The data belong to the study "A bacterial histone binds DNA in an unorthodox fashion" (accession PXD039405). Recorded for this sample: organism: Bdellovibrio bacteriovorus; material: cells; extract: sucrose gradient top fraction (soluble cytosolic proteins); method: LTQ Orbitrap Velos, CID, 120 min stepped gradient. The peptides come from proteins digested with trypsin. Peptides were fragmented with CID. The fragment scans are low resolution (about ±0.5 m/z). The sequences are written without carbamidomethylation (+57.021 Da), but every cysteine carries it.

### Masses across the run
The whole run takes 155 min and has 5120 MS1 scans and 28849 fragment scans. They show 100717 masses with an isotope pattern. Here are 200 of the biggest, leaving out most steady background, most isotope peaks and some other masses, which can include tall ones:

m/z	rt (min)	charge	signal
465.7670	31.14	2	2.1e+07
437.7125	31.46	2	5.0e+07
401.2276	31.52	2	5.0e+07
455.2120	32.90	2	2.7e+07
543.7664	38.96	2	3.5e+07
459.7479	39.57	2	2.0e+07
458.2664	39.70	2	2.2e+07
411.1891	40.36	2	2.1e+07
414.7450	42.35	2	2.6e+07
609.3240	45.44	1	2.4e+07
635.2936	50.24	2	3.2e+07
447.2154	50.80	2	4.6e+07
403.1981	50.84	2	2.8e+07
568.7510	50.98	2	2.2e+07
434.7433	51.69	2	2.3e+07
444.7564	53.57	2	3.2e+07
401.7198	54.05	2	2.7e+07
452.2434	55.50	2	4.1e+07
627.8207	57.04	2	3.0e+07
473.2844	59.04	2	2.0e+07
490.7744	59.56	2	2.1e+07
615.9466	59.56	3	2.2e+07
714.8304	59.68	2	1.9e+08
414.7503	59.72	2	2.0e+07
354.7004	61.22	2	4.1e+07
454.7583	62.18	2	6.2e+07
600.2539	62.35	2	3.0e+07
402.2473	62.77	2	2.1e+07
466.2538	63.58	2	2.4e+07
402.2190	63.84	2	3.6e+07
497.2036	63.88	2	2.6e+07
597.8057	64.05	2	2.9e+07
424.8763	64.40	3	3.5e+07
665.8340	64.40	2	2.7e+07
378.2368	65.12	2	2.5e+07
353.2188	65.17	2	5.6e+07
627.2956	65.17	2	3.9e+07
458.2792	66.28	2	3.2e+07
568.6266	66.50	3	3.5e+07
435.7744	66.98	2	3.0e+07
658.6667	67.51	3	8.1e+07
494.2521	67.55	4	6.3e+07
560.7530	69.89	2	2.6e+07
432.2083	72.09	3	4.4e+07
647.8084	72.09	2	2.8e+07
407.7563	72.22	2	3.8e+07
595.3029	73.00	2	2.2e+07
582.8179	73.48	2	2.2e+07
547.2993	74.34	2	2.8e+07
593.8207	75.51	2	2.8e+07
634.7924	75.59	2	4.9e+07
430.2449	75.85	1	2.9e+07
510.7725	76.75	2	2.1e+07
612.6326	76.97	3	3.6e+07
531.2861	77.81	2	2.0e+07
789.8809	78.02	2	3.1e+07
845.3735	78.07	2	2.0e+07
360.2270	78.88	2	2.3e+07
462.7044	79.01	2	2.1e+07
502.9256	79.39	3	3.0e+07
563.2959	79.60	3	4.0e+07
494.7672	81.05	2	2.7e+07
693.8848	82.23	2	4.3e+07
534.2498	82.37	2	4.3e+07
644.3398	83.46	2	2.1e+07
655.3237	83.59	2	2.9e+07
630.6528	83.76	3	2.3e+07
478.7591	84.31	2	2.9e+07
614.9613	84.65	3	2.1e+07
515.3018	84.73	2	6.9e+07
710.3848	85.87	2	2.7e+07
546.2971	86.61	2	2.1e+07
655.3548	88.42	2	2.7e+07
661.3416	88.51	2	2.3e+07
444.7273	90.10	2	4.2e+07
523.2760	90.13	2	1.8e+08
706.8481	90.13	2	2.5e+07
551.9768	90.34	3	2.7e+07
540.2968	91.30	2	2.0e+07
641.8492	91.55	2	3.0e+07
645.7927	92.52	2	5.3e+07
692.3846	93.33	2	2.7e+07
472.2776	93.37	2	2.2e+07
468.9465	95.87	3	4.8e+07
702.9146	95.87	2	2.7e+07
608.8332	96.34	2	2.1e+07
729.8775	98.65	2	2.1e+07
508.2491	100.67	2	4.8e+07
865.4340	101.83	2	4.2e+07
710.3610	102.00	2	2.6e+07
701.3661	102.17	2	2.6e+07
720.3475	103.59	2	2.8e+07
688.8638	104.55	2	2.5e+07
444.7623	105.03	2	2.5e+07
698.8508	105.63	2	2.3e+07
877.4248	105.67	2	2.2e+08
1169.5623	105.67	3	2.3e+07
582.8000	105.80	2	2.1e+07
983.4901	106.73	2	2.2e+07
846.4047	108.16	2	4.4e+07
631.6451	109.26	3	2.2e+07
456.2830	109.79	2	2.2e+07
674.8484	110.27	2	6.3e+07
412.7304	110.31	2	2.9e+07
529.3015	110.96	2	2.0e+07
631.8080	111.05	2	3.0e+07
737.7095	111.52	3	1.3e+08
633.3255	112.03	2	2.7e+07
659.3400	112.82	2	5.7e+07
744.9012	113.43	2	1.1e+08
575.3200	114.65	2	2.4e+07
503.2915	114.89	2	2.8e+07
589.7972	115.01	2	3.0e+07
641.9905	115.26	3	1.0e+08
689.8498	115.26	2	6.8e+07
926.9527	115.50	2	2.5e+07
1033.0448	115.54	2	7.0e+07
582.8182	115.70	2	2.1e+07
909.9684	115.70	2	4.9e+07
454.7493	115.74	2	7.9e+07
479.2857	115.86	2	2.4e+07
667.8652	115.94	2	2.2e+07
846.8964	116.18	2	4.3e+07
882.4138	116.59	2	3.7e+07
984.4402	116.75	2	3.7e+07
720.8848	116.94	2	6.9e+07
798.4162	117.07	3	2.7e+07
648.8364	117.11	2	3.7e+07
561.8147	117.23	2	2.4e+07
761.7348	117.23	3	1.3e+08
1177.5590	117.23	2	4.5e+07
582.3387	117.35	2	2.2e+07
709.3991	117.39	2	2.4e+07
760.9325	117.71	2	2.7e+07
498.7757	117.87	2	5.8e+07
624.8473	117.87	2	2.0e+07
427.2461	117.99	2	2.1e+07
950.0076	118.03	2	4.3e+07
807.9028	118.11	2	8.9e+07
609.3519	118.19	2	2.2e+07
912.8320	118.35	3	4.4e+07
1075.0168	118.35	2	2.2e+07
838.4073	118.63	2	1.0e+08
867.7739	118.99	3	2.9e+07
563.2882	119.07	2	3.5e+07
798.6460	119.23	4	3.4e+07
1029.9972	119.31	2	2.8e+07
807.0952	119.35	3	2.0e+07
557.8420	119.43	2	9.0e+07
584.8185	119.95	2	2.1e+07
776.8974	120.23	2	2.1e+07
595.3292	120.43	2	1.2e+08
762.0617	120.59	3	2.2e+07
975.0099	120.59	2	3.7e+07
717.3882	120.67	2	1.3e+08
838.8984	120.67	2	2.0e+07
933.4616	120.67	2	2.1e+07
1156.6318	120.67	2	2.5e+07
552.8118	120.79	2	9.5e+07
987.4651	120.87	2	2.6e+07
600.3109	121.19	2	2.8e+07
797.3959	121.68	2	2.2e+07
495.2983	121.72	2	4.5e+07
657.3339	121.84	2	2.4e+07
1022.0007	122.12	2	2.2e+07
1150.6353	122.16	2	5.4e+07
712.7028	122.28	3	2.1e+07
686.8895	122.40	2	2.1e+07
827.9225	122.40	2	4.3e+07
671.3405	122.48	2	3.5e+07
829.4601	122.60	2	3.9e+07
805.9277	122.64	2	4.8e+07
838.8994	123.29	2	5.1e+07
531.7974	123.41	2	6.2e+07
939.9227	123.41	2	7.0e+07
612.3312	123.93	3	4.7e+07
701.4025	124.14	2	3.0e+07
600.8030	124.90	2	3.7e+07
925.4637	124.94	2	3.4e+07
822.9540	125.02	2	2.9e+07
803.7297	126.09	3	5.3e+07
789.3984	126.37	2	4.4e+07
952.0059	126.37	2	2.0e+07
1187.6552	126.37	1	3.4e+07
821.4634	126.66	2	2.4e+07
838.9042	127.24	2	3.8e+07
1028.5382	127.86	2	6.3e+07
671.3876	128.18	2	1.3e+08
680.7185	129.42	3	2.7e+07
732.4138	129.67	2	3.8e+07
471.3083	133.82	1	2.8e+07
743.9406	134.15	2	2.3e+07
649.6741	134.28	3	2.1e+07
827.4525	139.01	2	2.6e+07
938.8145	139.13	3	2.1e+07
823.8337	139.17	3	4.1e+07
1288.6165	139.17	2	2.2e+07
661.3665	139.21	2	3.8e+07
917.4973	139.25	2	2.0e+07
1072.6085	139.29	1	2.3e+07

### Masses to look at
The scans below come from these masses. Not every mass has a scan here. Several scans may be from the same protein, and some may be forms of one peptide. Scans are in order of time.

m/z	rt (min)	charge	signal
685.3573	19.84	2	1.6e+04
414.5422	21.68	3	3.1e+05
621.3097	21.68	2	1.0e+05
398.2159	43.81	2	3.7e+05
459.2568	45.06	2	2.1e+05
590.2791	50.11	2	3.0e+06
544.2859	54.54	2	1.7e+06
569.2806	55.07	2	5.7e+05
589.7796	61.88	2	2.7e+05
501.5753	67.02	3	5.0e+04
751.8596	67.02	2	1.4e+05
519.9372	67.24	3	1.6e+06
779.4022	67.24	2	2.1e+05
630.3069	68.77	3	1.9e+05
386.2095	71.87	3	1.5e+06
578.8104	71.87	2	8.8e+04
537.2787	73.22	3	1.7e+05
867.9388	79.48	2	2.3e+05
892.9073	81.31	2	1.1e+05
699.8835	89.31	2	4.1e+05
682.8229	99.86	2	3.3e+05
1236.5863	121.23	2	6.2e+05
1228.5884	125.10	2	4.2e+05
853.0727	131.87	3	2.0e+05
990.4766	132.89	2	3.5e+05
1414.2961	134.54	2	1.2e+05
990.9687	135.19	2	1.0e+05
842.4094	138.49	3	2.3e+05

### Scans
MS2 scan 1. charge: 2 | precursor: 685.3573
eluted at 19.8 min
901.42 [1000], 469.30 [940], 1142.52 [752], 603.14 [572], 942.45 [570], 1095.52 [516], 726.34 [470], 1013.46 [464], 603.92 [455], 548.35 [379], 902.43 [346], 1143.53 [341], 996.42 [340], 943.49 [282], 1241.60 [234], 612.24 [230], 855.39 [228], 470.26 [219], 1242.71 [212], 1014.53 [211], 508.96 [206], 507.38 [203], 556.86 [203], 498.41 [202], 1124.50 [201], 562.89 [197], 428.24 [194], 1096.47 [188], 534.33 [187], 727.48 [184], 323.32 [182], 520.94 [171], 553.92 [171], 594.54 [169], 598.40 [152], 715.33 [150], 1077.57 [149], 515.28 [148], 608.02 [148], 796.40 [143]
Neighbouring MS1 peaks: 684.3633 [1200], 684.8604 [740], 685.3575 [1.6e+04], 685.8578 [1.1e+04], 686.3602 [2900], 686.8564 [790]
What each peak is: 469.30 (y4); 726.34 (y7 +AAD); 855.39 (y8 +E); 942.45 (y9 +S); 1013.46 (y10 +A); 507.38 (y10++); 1142.52 (y11 +E); 1241.60 (y12 +V); 428.24 (b4); 515.28 (b5 +S); 715.33 (b7 +EA); 901.42 (b9 +AD); 1095.52 (b11 +GH); 548.35 (b11++); 996.42 (y10-NH3); 1124.50 (y11-H2O); 562.89 (y11-H2O++); 1077.57 (b11-H2O); 498.41 (y10-H2O++ or b5-NH3); 470.26 (y4 M+1); 727.48 (y7 M+1); 902.43 (b9 M+1); 943.49 (y9 M+1); 1014.53 (y10 M+1); 1096.47 (b11 M+1); 1143.53 (y11 M+1); 1242.71 (y12 M+1)
Peptide: KVEASEAADGHKK (99%)
Protein: Uncharacterized protein (Bd0274, Q6MR27)

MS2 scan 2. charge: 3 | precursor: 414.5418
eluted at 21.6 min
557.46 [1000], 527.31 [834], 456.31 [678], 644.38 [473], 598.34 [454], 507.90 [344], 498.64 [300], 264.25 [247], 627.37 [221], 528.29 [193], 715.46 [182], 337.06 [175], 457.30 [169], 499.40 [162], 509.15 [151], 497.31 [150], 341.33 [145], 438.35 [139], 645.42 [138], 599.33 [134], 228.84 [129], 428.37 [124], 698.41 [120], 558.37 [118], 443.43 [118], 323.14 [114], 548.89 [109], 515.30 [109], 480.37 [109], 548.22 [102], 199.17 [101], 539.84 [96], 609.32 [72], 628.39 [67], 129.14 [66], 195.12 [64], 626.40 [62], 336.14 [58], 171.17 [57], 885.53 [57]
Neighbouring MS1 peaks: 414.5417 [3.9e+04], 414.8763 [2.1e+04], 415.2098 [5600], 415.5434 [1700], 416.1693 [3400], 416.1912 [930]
Compared with scan 1, the neutral mass is about 128.10 Da lighter. The peaks in common include scan 1's b4, b5 and b7. Shifted by that mass, divided by the ion's charge: that scan's y4 to 341.33 (y3 here), y7 to 598.34 (y6 here), y10 to 885.53 (y9 here), y10++ to 443.43 (y9++ here).
What each peak is: 341.33 (y3 +GHK); 171.17 (y3++); 456.31 (y4 +D); 228.84 (y4++); 527.31 (y5 +A); 264.25 (y5++); 598.34 (y6 +A); 885.53 (y9 +ASE); 443.43 (y9++); 507.90 (y10++ +E); 557.46 (y11++ +V); 428.37 (b4); 515.30 (b5 +S); 644.38 (b6 +E); 715.46 (b7 +A); 129.14 (y1-H2O); 438.35 (y4-H2O); 497.31 (b5-H2O); 626.40 (b6-H2O); 627.37 (b6-NH3); 698.41 (b7-NH3); 323.14 (b6++ or y3-H2O); 548.22 (b11++ or y11-H2O++); 457.30 (y4 M+1); 528.29 (y5 M+1); 599.33 (y6 M+1); 628.39 (b6-NH3 M+1); 645.42 (b6 M+1)
Peptide: KVEASEAADGHK (99%)
Protein: Uncharacterized protein (Bd0274, Q6MR27)

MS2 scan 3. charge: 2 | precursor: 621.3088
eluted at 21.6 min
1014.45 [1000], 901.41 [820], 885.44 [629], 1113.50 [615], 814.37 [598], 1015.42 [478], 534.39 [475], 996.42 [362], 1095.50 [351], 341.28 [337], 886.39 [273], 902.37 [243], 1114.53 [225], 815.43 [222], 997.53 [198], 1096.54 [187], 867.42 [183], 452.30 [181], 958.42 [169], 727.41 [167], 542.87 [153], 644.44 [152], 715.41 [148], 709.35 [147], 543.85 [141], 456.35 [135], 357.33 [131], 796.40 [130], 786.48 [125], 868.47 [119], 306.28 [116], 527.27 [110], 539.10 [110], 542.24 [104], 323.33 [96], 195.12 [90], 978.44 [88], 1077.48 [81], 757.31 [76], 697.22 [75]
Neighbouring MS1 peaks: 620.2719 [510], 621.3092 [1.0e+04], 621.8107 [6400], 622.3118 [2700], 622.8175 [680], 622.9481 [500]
Same neutral mass as scan 2, at another charge and at about the same time. The peaks in common include scan 2's b6, b7, y3, y4, y5 and y9.
What each peak is: 341.28 (y3 +GHK); 456.35 (y4 +D); 527.27 (y5 +A); 727.41 (y7 +EA); 814.37 (y8 +S); 885.44 (y9 +A); 1014.45 (y10 +E); 1113.50 (y11 +V); 357.33 (b3 +KVE); 644.44 (b6 +ASE); 715.41 (b7 +A); 786.48 (b8 +A); 901.41 (b9 +D); 958.42 (b10 +G); 1095.50 (b11 +H); 709.35 (y7-H2O); 796.40 (y8-H2O); 867.42 (y9-H2O); 697.22 (b7-H2O); 1077.48 (b11-H2O); 815.43 (y8 M+1); 868.47 (y9-H2O M+1); 886.39 (y9 M+1); 902.37 (b9 M+1); 1015.42 (y10 M+1); 1114.53 (y11 M+1)
Peptide: KVEASEAADGHK (99%)
Protein: Uncharacterized protein (Bd0274, Q6MR27)

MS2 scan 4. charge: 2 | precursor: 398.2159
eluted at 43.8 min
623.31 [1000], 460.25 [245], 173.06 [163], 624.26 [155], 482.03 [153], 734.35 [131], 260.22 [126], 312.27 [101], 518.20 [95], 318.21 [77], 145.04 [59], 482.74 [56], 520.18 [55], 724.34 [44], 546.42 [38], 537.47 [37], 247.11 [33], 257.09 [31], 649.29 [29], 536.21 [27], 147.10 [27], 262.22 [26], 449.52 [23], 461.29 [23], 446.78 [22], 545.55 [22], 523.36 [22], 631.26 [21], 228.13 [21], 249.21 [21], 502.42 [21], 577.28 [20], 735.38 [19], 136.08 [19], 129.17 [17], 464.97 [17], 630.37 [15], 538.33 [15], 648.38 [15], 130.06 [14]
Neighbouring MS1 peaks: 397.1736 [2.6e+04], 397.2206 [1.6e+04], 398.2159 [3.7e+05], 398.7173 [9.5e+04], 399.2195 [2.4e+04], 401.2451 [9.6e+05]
What each peak is: 147.10 (y1 +K); 260.22 (y2 +L); 460.25 (y4 +AE); 623.31 (y5 +Y); 312.27 (y5++); 724.34 (y6 +T); 173.06 (b2 +AT); 536.21 (b5 +YAE); 649.29 (b6 +L); 318.21 (b3-H2O); 518.20 (b5-H2O); 631.26 (b6-H2O); 145.04 (a2); 136.08 (imm Y); 461.29 (y4 M+1); 624.26 (y5 M+1)
Peptide: ATYAELK (99%)
Protein: Uncharacterized protein (Bd1355, Q6MNA5)

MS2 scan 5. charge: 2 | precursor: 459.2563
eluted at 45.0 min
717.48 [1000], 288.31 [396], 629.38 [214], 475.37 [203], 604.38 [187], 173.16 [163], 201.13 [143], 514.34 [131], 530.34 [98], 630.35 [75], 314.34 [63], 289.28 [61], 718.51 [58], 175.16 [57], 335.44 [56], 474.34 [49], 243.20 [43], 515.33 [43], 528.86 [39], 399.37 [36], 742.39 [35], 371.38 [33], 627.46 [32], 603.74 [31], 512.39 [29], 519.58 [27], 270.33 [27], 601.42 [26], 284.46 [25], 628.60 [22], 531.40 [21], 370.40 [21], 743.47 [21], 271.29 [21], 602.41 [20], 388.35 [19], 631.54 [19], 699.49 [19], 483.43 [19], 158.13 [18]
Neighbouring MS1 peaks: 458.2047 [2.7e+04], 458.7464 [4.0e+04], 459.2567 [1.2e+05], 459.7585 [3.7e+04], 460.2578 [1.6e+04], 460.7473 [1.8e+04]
What each peak is: 175.16 (y1 +R); 475.37 (y5); 604.38 (y6 +E); 717.48 (y7 +L); 201.13 (b2 +TV); 530.34 (b5 +LES); 743.47 (b8 +GGV); 158.13 (y1-NH3); 699.49 (y7-H2O); 512.39 (b5-H2O); 173.16 (a2); 531.40 (b5 M+1); 718.51 (y7 M+1)
Peptide: TVLESGGVR (99%)
Protein: Uncharacterized protein (Bd1355, Q6MNA5)

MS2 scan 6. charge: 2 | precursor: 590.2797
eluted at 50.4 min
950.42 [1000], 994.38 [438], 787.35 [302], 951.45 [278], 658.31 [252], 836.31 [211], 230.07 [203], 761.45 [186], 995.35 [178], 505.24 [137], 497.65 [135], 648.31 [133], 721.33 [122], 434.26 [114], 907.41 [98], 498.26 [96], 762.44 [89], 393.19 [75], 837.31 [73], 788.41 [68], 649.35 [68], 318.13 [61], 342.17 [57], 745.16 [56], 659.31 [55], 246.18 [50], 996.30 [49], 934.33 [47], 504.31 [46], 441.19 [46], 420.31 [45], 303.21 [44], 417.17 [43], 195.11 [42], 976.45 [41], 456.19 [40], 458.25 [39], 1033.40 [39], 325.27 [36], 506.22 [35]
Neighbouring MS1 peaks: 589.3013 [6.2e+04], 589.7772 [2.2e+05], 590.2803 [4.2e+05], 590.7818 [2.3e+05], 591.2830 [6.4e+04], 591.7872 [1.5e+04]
What each peak is: 246.18 (y2 +VK); 658.31 (y6); 787.35 (y7 +E); 950.42 (y8 +Y); 230.07 (b2 +TQ); 393.19 (b3 +Y); 934.33 (b8); 1033.40 (b9 +V); 504.31 (b4-H2O); 505.24 (b4-NH3); 506.22 (b4-NH3 M+1); 659.31 (y6 M+1); 788.41 (y7 M+1); 951.45 (y8 M+1)
Peptide: TQYEAPEDVK (90%); alternatively AISADESAMQR as its M+1 isotope (5%)
The evidence is split between these peptides.
Protein: Uncharacterized protein (Bd0274, Q6MR27)

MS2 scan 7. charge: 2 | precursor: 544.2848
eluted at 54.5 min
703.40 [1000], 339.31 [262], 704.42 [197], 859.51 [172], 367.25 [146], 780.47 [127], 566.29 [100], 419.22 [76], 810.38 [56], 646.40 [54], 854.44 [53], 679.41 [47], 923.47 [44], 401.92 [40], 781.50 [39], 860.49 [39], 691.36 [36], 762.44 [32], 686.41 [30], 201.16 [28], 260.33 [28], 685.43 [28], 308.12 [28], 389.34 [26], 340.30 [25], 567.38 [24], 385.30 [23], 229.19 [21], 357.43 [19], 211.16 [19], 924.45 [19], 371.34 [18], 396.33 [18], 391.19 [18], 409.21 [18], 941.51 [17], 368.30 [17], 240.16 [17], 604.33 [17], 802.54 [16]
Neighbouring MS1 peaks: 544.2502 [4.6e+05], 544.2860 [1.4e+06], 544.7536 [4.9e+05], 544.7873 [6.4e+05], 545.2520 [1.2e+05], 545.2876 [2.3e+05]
What each peak is: 260.33 (y2 +IK); 389.34 (y3 +E); 646.40 (y5 +EQ); 703.40 (y6 +G); 401.92 (y7++ +V); 859.51 (y8 +G); 229.19 (b2 +EV); 385.30 (b4 +GV); 685.43 (y6-H2O); 686.41 (y6-NH3); 211.16 (b2-H2O); 367.25 (b4-H2O); 810.38 (b8-H2O); 923.47 (b9-H2O); 201.16 (a2); 368.30 (b4-H2O M+1); 704.42 (y6 M+1); 860.49 (y8 M+1)
Peptide: EVGVGEQEIK (99%)
Protein: Polyketide cyclase (Bd3652, Q6MHA0)

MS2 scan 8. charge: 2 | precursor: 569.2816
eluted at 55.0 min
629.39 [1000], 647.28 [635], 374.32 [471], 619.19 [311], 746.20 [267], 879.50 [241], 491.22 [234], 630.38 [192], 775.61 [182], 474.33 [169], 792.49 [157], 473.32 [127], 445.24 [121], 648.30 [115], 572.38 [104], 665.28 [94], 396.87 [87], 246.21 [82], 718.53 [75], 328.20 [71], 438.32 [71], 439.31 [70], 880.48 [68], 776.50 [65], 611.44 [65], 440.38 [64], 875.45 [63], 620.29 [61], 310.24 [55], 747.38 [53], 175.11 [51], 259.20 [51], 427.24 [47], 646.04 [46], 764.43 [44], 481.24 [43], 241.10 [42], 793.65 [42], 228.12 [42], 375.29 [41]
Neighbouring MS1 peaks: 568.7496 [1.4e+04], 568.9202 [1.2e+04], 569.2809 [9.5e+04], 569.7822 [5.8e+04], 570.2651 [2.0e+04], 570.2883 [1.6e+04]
What each peak is: 175.11 (y1 +R); 246.21 (y2 +A); 374.32 (y3 +Q); 473.32 (y4 +V); 572.38 (y5 +V); 629.39 (y6 +G); 792.49 (y7 +Y); 396.87 (y7++); 879.50 (y8 +S); 259.20 (b2 +EE); 665.28 (b6); 764.43 (b7 +V); 228.12 (y2-H2O); 611.44 (y6-H2O); 241.10 (b2-H2O); 328.20 (b3-H2O); 491.22 (b4-H2O); 647.28 (b6-H2O); 875.45 (b8-NH3); 481.24 (a4); 375.29 (y3 M+1); 630.38 (y6 M+1); 648.30 (b6-H2O M+1); 793.65 (y7 M+1); 880.48 (y8 M+1)
Peptide: EESYGVVQAR (99%)
Protein: Uncharacterized protein (Bd0274, Q6MR27)

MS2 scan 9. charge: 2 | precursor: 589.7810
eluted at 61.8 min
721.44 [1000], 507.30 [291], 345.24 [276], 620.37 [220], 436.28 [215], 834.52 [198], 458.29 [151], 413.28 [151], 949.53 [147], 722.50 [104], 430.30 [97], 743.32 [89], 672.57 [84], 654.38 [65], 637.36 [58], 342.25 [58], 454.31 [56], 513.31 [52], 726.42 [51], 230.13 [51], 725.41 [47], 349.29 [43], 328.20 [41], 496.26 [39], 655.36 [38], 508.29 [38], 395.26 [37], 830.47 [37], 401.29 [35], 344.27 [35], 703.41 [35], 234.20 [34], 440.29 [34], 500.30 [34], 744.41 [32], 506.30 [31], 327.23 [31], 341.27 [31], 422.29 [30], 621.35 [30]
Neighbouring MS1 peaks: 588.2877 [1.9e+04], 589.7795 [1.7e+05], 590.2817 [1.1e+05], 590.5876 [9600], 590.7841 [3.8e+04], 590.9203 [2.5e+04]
What each peak is: 234.20 (y2 +SK); 349.29 (y3 +D); 436.28 (y4 +S); 507.30 (y5 +A); 620.37 (y6 +L); 721.44 (y7 +T); 834.52 (y8 +I); 949.53 (y9 +D); 230.13 (b2 +DN); 345.24 (b3 +D); 458.29 (b4 +I); 672.57 (b6 +TL); 743.32 (b7 +A); 830.47 (b8 +S); 703.41 (y7-H2O); 327.23 (b3-H2O); 328.20 (b3-NH3); 440.29 (b4-H2O); 654.38 (b6-H2O); 725.41 (b7-H2O); 726.42 (b7-NH3); 430.30 (a4); 508.29 (y5 M+1); 621.35 (y6 M+1); 722.50 (y7 M+1); 744.41 (b7 M+1)
Peptide: DNDITLASDSK (99%)
Protein: CUB domain-containing protein (Bd1137, Q6MNU6)

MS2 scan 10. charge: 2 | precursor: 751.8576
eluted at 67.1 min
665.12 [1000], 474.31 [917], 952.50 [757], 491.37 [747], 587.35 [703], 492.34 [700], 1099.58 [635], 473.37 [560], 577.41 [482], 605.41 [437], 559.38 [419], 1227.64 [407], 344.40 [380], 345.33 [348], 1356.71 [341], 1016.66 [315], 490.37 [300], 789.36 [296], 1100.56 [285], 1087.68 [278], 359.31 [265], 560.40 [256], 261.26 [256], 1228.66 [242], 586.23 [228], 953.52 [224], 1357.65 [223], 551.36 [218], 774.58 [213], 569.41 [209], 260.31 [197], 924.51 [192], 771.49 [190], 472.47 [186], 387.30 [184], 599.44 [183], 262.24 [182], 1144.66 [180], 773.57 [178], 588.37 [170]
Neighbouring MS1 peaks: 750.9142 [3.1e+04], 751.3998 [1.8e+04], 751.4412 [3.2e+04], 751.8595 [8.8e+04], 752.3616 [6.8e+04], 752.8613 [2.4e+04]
What each peak is: 551.36 (y4); 1144.66 (y9); 359.31 (b3 +RSD); 559.38 (b5 +LS); 789.36 (b7 +ET); 952.50 (b8 +Y); 1099.58 (b9 +F); 1227.64 (b10 +Q); 1356.71 (b11 +E); 387.30 (y3-NH3); 771.49 (b7-H2O); 924.51 (a8); 953.52 (b8 M+1); 1100.56 (b9 M+1); 1228.66 (b10 M+1); 1357.65 (b11 M+1)
Peptide: RSDLSETYFQEK (99%)
Protein: Uncharacterized protein (Bd1355, Q6MNA5)

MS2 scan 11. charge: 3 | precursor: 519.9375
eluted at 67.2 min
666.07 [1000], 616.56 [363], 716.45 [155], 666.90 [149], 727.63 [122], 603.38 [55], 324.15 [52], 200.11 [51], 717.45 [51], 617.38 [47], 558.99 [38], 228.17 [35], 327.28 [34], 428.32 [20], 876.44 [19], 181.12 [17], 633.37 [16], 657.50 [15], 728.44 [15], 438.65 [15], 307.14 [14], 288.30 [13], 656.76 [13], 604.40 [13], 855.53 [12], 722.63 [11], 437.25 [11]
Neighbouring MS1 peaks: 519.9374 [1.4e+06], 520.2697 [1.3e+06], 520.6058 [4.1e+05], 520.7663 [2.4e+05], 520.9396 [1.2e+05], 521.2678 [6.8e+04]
What each peak is: 558.99 (y9++); 616.56 (y10++ +D); 666.07 (y11++ +V); 228.17 (b2 +NL); 327.28 (b3 +V); 200.11 (a2)
Peptide: NLVDNNRVDTEIR (99%)
Protein: Polyketide cyclase (Bd3652, Q6MHA0)

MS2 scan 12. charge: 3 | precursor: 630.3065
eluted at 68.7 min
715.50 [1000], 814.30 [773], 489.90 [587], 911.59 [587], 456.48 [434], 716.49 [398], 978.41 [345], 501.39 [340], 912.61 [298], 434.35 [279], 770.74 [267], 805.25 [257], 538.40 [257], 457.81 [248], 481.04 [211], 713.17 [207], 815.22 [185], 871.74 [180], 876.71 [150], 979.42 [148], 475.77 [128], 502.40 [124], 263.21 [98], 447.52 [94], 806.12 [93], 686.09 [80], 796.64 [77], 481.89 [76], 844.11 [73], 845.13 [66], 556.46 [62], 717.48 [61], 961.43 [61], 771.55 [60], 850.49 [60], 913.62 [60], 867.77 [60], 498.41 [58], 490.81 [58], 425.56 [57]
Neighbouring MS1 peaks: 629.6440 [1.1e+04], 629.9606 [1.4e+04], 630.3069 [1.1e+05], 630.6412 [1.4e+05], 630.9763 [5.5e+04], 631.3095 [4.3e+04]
What each peak is: 501.39 (y5); 715.50 (y7 +TL); 911.59 (y9 +PV); 456.48 (y9++); 713.17 (y13++); 475.77 (y13+++); 770.74 (y14++ +D); 814.30 (y15++ +S); 871.74 (y16++ +D); 263.21 (b2 +M[+15.9949]D); 850.49 (b7); 978.41 (b8 +Q); 489.90 (b8++); 538.40 (b9++ +P); 796.64 (y8-H2O); 447.52 (y9-H2O++); 961.43 (b8-NH3); 686.09 (b12-H2O++); 502.40 (y5 M+1); 716.49 (y7 M+1); 912.61 (y9 M+1); 979.42 (b8 M+1)
Peptide: M[+15.9949]DSDDRNQPVTLPVSAK (99%)
Protein: Uncharacterized protein (Bd1355, Q6MNA5)

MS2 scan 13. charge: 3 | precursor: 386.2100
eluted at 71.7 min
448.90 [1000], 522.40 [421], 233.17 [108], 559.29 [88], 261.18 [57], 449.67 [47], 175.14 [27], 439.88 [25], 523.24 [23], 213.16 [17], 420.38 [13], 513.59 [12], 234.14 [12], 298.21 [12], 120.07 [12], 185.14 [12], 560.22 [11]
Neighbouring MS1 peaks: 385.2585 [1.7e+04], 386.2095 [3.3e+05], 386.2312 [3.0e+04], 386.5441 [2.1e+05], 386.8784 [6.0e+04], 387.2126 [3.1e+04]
What each peak is: 175.14 (y1 +R); 448.90 (y8++); 522.40 (y9++ +F); 261.18 (b2 +IF); 439.88 (y8-H2O++); 233.17 (a2)
Peptide: IFGGEDHIIR (90%)
Protein: Polyketide cyclase (Bd3652, Q6MHA0)

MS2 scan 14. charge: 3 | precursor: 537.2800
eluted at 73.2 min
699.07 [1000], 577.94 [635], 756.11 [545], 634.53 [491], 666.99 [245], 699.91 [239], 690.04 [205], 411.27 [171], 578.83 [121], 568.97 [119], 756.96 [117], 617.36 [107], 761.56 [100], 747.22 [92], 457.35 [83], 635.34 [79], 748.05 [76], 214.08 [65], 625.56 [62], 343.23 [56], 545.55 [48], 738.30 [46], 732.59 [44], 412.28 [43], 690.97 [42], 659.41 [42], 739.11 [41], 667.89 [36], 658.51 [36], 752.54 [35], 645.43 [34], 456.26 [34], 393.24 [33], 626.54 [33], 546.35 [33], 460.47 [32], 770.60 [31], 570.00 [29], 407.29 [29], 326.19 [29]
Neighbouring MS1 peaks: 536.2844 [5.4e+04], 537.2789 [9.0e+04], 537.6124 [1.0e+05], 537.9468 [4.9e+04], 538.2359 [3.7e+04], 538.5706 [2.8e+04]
What each peak is: 645.43 (y5); 457.35 (y7++ +HM); 577.94 (y9++ +LQ); 634.53 (y10++ +I); 699.07 (y11++ +E); 756.11 (y12++ +N); 214.08 (b2 +VN); 343.23 (b3 +E); 456.26 (b4 +I); 690.04 (y11-H2O++); 326.19 (b3-NH3)
Peptide: VNEILQHMM[+15.9949]TLHK (80%); alternatively VNEILQHM[+15.9949]MTLHK (20%)
The site of the modification is ambiguous.
Protein: Uncharacterized protein (Bd0274, Q6MR27)

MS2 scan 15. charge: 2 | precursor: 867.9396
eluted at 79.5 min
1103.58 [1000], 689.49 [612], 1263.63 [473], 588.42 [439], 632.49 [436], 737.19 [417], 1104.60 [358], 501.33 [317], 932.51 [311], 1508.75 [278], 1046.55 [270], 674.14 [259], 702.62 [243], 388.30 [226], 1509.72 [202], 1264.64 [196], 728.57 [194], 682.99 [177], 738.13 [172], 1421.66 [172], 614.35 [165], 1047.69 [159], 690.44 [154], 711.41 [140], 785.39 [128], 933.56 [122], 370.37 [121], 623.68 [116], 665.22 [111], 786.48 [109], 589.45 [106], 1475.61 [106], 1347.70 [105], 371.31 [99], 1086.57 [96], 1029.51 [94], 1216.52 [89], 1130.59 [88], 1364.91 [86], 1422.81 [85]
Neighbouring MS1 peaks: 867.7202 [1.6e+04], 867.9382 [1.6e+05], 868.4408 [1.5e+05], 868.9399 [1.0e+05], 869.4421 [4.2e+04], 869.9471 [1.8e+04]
What each peak is: 388.30 (y3 +QIK); 501.33 (y4 +L); 588.42 (y5 +S); 689.49 (y6 +T); 932.51 (y8 +NE); 1103.58 (y10 +GN); 1263.63 (y11 +C); 682.99 (y12++ +T); 1421.66 (y13 +G); 711.41 (y13++); 1508.75 (y14 +S); 1347.70 (b13); 1475.61 (b14 +Q); 370.37 (y3-H2O); 1086.57 (y10-NH3); 702.62 (y13-H2O++); 614.35 (b6-H2O); 785.39 (b8-H2O); 1029.51 (b10-NH3); 1130.59 (b11-NH3); 1216.52 (b12-H2O); 632.49 (y11++ or b6); 1046.55 (y9 or b10); 589.45 (y5 M+1); 690.44 (y6 M+1); 933.56 (y8 M+1); 1104.60 (y10 M+1); 1264.64 (y11 M+1); 1422.81 (y13 M+1); 1509.72 (y14 M+1)
Peptide: LISGTCGNNETSLQIK (99%)
Protein: CUB domain-containing protein (Bd1137, Q6MNU6)

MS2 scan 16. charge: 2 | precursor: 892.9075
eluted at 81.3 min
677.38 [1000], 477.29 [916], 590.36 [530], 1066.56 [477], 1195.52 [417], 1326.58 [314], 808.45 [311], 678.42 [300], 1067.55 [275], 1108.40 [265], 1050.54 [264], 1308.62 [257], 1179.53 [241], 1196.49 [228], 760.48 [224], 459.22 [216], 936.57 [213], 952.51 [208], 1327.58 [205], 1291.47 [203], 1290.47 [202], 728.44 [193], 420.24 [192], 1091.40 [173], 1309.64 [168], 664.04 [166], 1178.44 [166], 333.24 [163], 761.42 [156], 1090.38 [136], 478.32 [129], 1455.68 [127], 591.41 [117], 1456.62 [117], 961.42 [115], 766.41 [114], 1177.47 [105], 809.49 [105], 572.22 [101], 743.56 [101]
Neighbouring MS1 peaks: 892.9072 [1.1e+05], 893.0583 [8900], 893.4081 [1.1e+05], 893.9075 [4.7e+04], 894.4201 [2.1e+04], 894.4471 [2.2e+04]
What each peak is: 333.24 (y3 +SVK); 420.24 (y4 +S); 477.29 (y5 +G); 590.36 (y6 +L); 677.38 (y7 +S); 808.45 (y8 +M); 936.57 (y9 +Q); 1050.54 (y10 +N); 1179.53 (y11 +E); 1326.58 (y12 +M[+15.9949]); 664.04 (y12++); 1455.68 (y13 +E); 728.44 (y13++); 459.22 (b4); 1108.40 (b9); 1195.52 (b10 +S); 1090.38 (b9-H2O); 1091.40 (b9-NH3); 1177.47 (b10-H2O); 1178.44 (b10-NH3); 1290.47 (b11-H2O); 1291.47 (b11-NH3); 1308.62 (b11 or y12-H2O); 478.32 (y5 M+1); 591.41 (y6 M+1); 678.42 (y7 M+1); 809.49 (y8 M+1); 1196.49 (b10 M+1); 1327.58 (y12 M+1); 1456.62 (y13 M+1)
Peptide: SIEEM[+15.9949]ENQMSLGSSVK (98%)
Protein: Uncharacterized protein (Bd0274, Q6MR27)

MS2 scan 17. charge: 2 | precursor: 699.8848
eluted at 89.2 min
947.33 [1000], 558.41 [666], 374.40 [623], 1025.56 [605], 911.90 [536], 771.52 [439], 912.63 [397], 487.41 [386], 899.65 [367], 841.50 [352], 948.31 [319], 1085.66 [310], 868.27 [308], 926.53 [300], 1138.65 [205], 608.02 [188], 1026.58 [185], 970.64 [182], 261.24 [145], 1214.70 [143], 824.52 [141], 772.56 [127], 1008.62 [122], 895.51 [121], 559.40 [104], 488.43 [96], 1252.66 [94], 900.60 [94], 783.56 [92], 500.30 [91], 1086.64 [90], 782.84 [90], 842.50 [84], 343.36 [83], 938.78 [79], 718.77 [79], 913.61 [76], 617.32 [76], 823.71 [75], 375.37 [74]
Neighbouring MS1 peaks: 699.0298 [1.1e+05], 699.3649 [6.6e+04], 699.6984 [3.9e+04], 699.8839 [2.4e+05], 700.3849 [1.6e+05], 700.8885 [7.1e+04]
What each peak is: 261.24 (y2 +NK); 374.40 (y3 +L); 487.41 (y4 +I); 558.41 (y5 +A); 771.52 (y7 +NV); 899.65 (y8 +Q); 970.64 (y9 +A); 1085.66 (y10 +D); 1214.70 (y11 +E); 608.02 (y11++); 500.30 (b5); 841.50 (b8 +QNV); 912.63 (b9 +A); 1025.56 (b10 +I); 1138.65 (b11 +L); 1252.66 (b12 +N); 824.52 (b8-NH3); 895.51 (b9-NH3); 1008.62 (b10-NH3); 375.37 (y3 M+1); 488.43 (y4 M+1); 559.40 (y5 M+1); 772.56 (y7 M+1); 842.50 (b8 M+1); 900.60 (y8 M+1); 913.61 (b9 M+1); 1026.58 (b10 M+1); 1086.64 (y10 M+1)
Peptide: ALEDAQNVAILNK (99%)
Protein: Uncharacterized protein (Bd1355, Q6MNA5)

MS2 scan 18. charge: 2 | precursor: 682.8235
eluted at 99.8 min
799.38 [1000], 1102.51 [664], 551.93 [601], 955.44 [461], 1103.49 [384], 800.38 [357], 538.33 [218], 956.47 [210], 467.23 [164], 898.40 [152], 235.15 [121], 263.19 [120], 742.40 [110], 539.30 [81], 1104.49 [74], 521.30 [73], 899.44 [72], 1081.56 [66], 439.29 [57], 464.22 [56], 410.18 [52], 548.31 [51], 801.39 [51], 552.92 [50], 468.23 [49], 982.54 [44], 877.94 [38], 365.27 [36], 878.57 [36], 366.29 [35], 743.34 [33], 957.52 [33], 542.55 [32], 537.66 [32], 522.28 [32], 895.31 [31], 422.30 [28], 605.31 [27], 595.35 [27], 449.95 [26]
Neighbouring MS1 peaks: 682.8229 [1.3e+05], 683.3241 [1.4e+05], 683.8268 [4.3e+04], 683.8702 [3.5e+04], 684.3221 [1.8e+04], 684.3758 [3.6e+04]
What each peak is: 464.22 (y4); 742.40 (y6 +DY); 799.38 (y7 +G); 898.40 (y8 +V); 449.95 (y8++); 955.44 (y9 +G); 1102.51 (y10 +F); 551.93 (y10++); 263.19 (b2 +VY); 410.18 (b3 +F); 467.23 (b4 +G); 548.31 (b5-H2O); 605.31 (b6-H2O); 235.15 (a2); 439.29 (a4); 538.33 (a5); 595.35 (a6); 468.23 (b4 M+1); 743.34 (y6 M+1); 800.38 (y7 M+1); 899.44 (y8 M+1); 956.47 (y9 M+1)
Peptide: VYFGVGDYTTDK (99%)
Protein: Uncharacterized protein (Bd1355, Q6MNA5)

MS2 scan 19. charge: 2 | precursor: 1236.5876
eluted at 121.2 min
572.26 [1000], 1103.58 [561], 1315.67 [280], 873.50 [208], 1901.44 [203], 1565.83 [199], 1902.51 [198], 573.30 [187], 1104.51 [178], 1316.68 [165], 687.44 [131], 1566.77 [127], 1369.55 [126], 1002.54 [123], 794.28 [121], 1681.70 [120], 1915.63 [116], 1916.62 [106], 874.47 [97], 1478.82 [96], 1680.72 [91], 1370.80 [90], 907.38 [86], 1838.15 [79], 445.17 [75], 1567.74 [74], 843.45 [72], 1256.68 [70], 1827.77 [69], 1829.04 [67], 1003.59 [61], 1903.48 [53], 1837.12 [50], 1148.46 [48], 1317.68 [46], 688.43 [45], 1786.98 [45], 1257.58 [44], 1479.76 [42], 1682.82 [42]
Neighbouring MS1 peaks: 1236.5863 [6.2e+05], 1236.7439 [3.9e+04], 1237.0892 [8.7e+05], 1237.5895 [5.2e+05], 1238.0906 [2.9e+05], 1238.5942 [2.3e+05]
What each peak is: 572.26 (y5); 687.44 (y6 +D); 873.50 (y8 +SV); 1002.54 (y9 +E); 1103.58 (y10 +T); 1315.67 (y12 +VI); 1478.82 (y13 +Y); 1565.83 (y14 +S); 1680.72 (y15 +D); 1827.77 (y16 +F); 907.38 (b8); 1256.68 (b11 +SYV); 1369.55 (b12 +I); 573.30 (y5 M+1); 688.43 (y6 M+1); 874.47 (y8 M+1); 1003.59 (y9 M+1); 1104.51 (y10 M+1); 1257.58 (b11 M+1); 1316.68 (y12 M+1); 1479.76 (y13 M+1); 1566.77 (y14 M+1)
Peptide: IPM[+15.9949]EASFDSYVITESVDPAQTR (99%)
Protein: Polyketide cyclase (Bd3652, Q6MHA0)

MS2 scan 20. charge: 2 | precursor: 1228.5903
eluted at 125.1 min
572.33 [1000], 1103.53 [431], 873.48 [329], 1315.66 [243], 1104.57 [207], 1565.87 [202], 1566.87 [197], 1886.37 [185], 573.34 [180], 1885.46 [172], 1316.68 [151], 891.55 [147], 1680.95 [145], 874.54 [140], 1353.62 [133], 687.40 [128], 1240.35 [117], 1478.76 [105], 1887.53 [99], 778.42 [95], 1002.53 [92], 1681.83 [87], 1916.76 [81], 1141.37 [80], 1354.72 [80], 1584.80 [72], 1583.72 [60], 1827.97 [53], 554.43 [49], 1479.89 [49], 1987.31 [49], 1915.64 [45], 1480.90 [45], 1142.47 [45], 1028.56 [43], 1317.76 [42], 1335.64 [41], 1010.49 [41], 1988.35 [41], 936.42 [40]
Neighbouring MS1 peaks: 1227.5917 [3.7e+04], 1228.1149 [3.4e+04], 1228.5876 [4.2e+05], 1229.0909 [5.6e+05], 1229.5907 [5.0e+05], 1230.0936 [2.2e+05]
Compared with scan 19, this peptide measures about 15.99 Da lighter. The peaks in common include scan 19's y8, y9, y10, y12, y13, y14, y15 and y16. Moved by the same mass: scan 19's b8 to 891.55, b12 to 1353.62.
What each peak is: 572.33 (y5); 687.40 (y6 +D); 873.48 (y8 +SV); 1002.53 (y9 +E); 1103.53 (y10 +T); 1315.66 (y12 +VI); 1478.76 (y13 +Y); 1565.87 (y14 +S); 1680.95 (y15 +D); 1827.97 (y16 +F); 891.55 (b8); 1141.37 (b10 +SY); 1353.62 (b12 +VI); 1583.72 (b14 +TE); 554.43 (y5-H2O); 1335.64 (b12-H2O); 573.34 (y5 M+1); 874.54 (y8 M+1); 1104.57 (y10 M+1); 1142.47 (b10 M+1); 1316.68 (y12 M+1); 1354.72 (b12 M+1); 1479.89 (y13 M+1); 1566.87 (y14 M+1); 1584.80 (b14 M+1); 1681.83 (y15 M+1)
Peptide: IPMEASFDSYVITESVDPAQTR (99%)
Protein: Polyketide cyclase (Bd3652, Q6MHA0)

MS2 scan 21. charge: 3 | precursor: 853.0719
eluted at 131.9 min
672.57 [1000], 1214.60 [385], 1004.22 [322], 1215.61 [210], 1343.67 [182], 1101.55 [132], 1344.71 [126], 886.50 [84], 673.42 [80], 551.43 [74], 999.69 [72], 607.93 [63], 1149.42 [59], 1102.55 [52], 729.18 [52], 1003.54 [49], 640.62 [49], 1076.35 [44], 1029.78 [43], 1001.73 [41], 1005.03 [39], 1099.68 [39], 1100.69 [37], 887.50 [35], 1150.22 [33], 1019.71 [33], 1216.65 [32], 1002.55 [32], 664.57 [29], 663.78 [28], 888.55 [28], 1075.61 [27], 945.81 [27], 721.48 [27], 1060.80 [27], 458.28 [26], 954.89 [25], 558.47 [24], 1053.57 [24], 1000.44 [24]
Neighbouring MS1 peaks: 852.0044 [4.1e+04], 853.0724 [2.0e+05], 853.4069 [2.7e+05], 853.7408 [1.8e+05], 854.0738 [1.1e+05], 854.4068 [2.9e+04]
What each peak is: 886.50 (y7); 1099.68 (y9 +NV); 1343.67 (y11 +PM[+15.9949]); 672.57 (y11++); 1101.55 (b10); 551.43 (b10++); 1214.60 (b11 +I); 607.93 (b11++); 1075.61 (b19++); 887.50 (y7 M+1); 1102.55 (b10 M+1); 1215.61 (b11 M+1); 1344.71 (y11 M+1)
Peptide: VTM[+15.9949]GMHDELAIPM[+15.9949]NVMSFLFNK (45%); alternatively VTMGM[+15.9949]HDELAIPM[+15.9949]NVMSFLFNK (30%); alternatively VTM[+15.9949]GMHDELAIPMNVM[+15.9949]SFLFNK (10%); alternatively VTMGM[+15.9949]HDELAIPMNVM[+15.9949]SFLFNK (5%)
The site of the modification is ambiguous.
Protein: Polyketide cyclase (Bd3652, Q6MHA0)

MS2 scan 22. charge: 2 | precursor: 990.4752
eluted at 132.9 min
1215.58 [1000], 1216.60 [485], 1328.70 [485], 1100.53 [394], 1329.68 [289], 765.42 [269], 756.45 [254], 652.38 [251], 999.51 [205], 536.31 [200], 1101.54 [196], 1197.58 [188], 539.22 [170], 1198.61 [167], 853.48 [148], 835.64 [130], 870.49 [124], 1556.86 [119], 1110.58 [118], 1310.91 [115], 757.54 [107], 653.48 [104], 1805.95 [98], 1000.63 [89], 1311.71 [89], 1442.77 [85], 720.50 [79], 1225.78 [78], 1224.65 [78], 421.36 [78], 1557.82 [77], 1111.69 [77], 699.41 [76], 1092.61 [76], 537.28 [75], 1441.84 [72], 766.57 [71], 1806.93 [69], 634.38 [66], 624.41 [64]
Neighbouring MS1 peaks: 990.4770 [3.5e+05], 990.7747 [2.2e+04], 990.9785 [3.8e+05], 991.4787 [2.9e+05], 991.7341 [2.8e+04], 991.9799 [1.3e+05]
What each peak is: 421.36 (y3 +FVR); 536.31 (y4 +D); 699.41 (y5 +Y); 756.45 (y6 +G); 870.49 (y7 +N); 999.51 (y8 +E); 1100.53 (y9 +T); 1215.58 (y10 +D); 1328.70 (y11 +L); 1441.84 (y12 +L); 1556.86 (y13 +D); 835.64 (y14++ +I); 539.22 (b4); 652.38 (b5 +L); 765.42 (b6 +L); 1110.58 (b9 +DTE); 1224.65 (b10 +N); 1805.95 (b15); 853.48 (y7-NH3); 1197.58 (y10-H2O); 634.38 (b5-H2O); 1092.61 (b9-H2O); 624.41 (a5); 537.28 (y4 M+1); 653.48 (b5 M+1); 757.54 (y6 M+1); 766.57 (b6 M+1); 1000.63 (y8 M+1); 1101.54 (y9 M+1); 1111.69 (b9 M+1); 1198.61 (y10-H2O M+1); 1216.60 (y10 M+1); 1329.68 (y11 M+1); 1557.82 (y13 M+1); 1806.93 (b15 M+1)
Peptide: FYIDLLDTENGYDFVR (99%)
Protein: CUB domain-containing protein (Bd1137, Q6MNU6)

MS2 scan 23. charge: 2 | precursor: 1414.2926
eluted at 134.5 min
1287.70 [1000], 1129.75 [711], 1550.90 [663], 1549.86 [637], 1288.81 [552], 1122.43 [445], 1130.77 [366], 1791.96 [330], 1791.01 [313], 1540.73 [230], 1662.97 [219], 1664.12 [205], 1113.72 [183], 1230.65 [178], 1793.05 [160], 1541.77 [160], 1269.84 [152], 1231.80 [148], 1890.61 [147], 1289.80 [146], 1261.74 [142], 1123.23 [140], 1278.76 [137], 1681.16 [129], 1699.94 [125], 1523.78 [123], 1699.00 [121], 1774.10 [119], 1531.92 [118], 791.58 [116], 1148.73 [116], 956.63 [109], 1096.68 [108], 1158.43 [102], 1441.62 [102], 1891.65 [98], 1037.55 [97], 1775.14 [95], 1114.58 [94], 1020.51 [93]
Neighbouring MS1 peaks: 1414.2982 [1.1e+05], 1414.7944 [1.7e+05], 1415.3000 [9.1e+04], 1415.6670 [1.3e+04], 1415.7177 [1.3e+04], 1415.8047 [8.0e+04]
What each peak is: 791.58 (y7); 1129.75 (y10 +PQI); 1230.65 (y11 +T); 1287.70 (y12 +G); 1549.86 (y14 +YV); 1662.97 (y15 +I); 1791.01 (y16 +Q); 1122.43 (y20++); 1037.55 (b10); 1278.76 (b12 +QI); 1441.62 (b13 +Y); 1540.73 (b14 +V); 1699.00 (b16 +GT); 1269.84 (y12-H2O); 1531.92 (y14-H2O); 1020.51 (b10-NH3); 1261.74 (b12-NH3); 1523.78 (b14-NH3); 1148.73 (b11-NH3 or y21-H2O++); 1130.77 (y10 M+1); 1231.80 (y11 M+1); 1288.81 (y12 M+1); 1541.77 (b14 M+1); 1550.90 (y14 M+1); 1664.12 (y15 M+1); 1699.94 (b16 M+1); 1791.96 (y16 M+1)
Peptide: AQNLSAPQQVQIYVGTPQIFIGTLIK (90%)
Protein: CUB domain-containing protein (Bd1137, Q6MNU6)

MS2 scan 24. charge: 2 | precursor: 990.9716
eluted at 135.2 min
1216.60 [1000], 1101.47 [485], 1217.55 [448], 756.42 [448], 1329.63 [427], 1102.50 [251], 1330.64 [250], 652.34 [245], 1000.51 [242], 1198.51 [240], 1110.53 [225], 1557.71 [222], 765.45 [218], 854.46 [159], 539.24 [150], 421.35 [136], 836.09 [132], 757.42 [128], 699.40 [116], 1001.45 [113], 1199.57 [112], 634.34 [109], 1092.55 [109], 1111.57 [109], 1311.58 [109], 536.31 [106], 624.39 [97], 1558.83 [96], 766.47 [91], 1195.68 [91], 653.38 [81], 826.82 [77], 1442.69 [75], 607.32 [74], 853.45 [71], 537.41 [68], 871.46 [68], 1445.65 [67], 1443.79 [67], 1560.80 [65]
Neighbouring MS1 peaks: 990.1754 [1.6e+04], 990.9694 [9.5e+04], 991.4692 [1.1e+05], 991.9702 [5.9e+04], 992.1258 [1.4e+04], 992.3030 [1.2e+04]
Against scan 22, the neutral mass is about 0.99 Da heavier. Recurring here: that scan's b5, b6, b9, y3, y4, y5, y6 and y14++.
What each peak is: 421.35 (y3 +FVR); 536.31 (y4 +D); 699.40 (y5 +Y); 756.42 (y6 +G); 871.46 (y7 +N[+0.9840]); 1000.51 (y8 +E); 1101.47 (y9 +T); 1216.60 (y10 +D); 1329.63 (y11 +L); 1442.69 (y12 +L); 1557.71 (y13 +D); 836.09 (y14++ +I); 539.24 (b4); 652.34 (b5 +L); 765.45 (b6 +L); 1110.53 (b9 +DTE); 1445.65 (b12 +N[+0.9840]GY); 1560.80 (b13 +D); 853.45 (y7-H2O); 854.46 (y7-NH3); 1198.51 (y10-H2O); 1311.58 (y11-H2O); 826.82 (y14-H2O++); 634.34 (b5-H2O); 1092.55 (b9-H2O); 624.39 (a5); 653.38 (b5 M+1); 757.42 (y6 M+1); 766.47 (b6 M+1); 1001.45 (y8 M+1); 1102.50 (y9 M+1); 1111.57 (b9 M+1); 1199.57 (y10-H2O M+1); 1217.55 (y10 M+1); 1330.64 (y11 M+1); 1443.79 (y12 M+1); 1558.83 (y13 M+1)
Peptide: FYIDLLDTEN[+0.9840]GYDFVR (95%)
Protein: CUB domain-containing protein (Bd1137, Q6MNU6)

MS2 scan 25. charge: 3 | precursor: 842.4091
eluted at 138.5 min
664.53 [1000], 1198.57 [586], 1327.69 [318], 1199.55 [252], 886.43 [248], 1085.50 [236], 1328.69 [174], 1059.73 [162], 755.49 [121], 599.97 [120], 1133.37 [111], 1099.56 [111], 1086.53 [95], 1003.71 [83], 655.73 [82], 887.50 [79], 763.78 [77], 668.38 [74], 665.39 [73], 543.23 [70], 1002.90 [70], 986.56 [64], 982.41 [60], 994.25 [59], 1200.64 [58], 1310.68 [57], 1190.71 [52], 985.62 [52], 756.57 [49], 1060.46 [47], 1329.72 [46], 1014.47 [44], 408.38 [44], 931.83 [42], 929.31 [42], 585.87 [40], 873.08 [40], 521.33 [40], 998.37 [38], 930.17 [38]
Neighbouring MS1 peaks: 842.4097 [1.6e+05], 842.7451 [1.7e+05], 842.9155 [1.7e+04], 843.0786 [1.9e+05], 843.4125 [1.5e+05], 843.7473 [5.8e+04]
What each peak is: 521.33 (y4); 668.38 (y5 +F); 755.49 (y6 +S); 886.43 (y7 +M); 985.62 (y8 +V); 1099.56 (y9 +N); 1327.69 (y11 +PM); 664.53 (y11++); 1003.71 (y17++); 1014.47 (b9); 1085.50 (b10 +A); 543.23 (b10++); 1198.57 (b11 +I); 599.97 (b11++); 1002.90 (b18++); 1059.73 (b19++ +L); 1133.37 (b20++ +F); 1310.68 (y11-NH3); 655.73 (y11-NH3++ or y11-H2O++); 887.50 (y7 M+1); 1086.53 (b10 M+1); 1199.55 (b11 M+1); 1328.69 (y11 M+1)
Peptide: VTMGMHDELAIPMNVMSFLFNK (99%)
Protein: Polyketide cyclase (Bd3652, Q6MHA0)

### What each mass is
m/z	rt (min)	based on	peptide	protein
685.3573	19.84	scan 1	KVEASEAADGHKK	Uncharacterized protein (Q6MR27)
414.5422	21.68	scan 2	KVEASEAADGHK	Uncharacterized protein (Q6MR27)
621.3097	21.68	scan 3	KVEASEAADGHK	Uncharacterized protein (Q6MR27)
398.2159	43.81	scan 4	ATYAELK	Uncharacterized protein (Q6MNA5)
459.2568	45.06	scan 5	TVLESGGVR	Uncharacterized protein (Q6MNA5)
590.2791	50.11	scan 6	TQYEAPEDVK	Uncharacterized protein (Q6MR27)
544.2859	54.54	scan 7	EVGVGEQEIK	Polyketide cyclase (Q6MHA0)
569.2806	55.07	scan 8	EESYGVVQAR	Uncharacterized protein (Q6MR27)
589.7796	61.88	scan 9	DNDITLASDSK	CUB domain-containing protein (Q6MNU6)
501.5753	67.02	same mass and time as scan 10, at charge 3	RSDLSETYFQEK	Uncharacterized protein (Q6MNA5)
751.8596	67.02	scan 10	RSDLSETYFQEK	Uncharacterized protein (Q6MNA5)
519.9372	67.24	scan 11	NLVDNNRVDTEIR	Polyketide cyclase (Q6MHA0)
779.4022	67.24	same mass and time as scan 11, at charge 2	NLVDNNRVDTEIR	Polyketide cyclase (Q6MHA0)
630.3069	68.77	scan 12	M[+15.9949]DSDDRNQPVTLPVSAK	Uncharacterized protein (Q6MNA5)
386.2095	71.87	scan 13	IFGGEDHIIR	Polyketide cyclase (Q6MHA0)
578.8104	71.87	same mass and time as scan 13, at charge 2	IFGGEDHIIR	Polyketide cyclase (Q6MHA0)
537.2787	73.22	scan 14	VNEILQHMM[+15.9949]TLHK (site uncertain)	Uncharacterized protein (Q6MR27)
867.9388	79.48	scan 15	LISGTCGNNETSLQIK	CUB domain-containing protein (Q6MNU6)
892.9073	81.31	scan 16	SIEEM[+15.9949]ENQMSLGSSVK	Uncharacterized protein (Q6MR27)
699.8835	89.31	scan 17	ALEDAQNVAILNK	Uncharacterized protein (Q6MNA5)
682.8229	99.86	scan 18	VYFGVGDYTTDK	Uncharacterized protein (Q6MNA5)
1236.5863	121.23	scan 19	IPM[+15.9949]EASFDSYVITESVDPAQTR	Polyketide cyclase (Q6MHA0)
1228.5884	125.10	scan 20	IPMEASFDSYVITESVDPAQTR	Polyketide cyclase (Q6MHA0)
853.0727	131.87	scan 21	VTM[+15.9949]GMHDELAIPM[+15.9949]NVMSFLFNK (site uncertain)	Polyketide cyclase (Q6MHA0)
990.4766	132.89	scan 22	FYIDLLDTENGYDFVR	CUB domain-containing protein (Q6MNU6)
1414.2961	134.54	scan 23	AQNLSAPQQVQIYVGTPQIFIGTLIK	CUB domain-containing protein (Q6MNU6)
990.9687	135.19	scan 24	FYIDLLDTEN[+0.9840]GYDFVR	CUB domain-containing protein (Q6MNU6)
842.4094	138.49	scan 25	VTMGMHDELAIPMNVMSFLFNK	Polyketide cyclase (Q6MHA0)

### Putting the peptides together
- Scans 1, 2, 3, 6, 8, 14 and 16: 6 peptides of Uncharacterized protein (Bd0274, Q6MR27). These scans cover residues 47-56, 87-99, 137-152 and 160-182 of its 199 residues.
- Scans 4, 5, 10, 12, 17 and 18: 6 peptides of Uncharacterized protein (Bd1355, Q6MNA5). These scans cover residues 114-122, 141-157, 248-260, 443-454 and 693-711 of its 777 residues.
- Scans 7, 11, 13, 19, 20, 21 and 25: 5 peptides of Polyketide cyclase (Bd3652, Q6MHA0). These scans cover residues 87-109 and 112-165 of its 181 residues.
- Scans 9, 15, 22, 23 and 24: 4 peptides of CUB domain-containing protein (Bd1137, Q6MNU6). These scans cover residues 63-78, 207-232, 360-375 and 591-601 of its 1625 residues.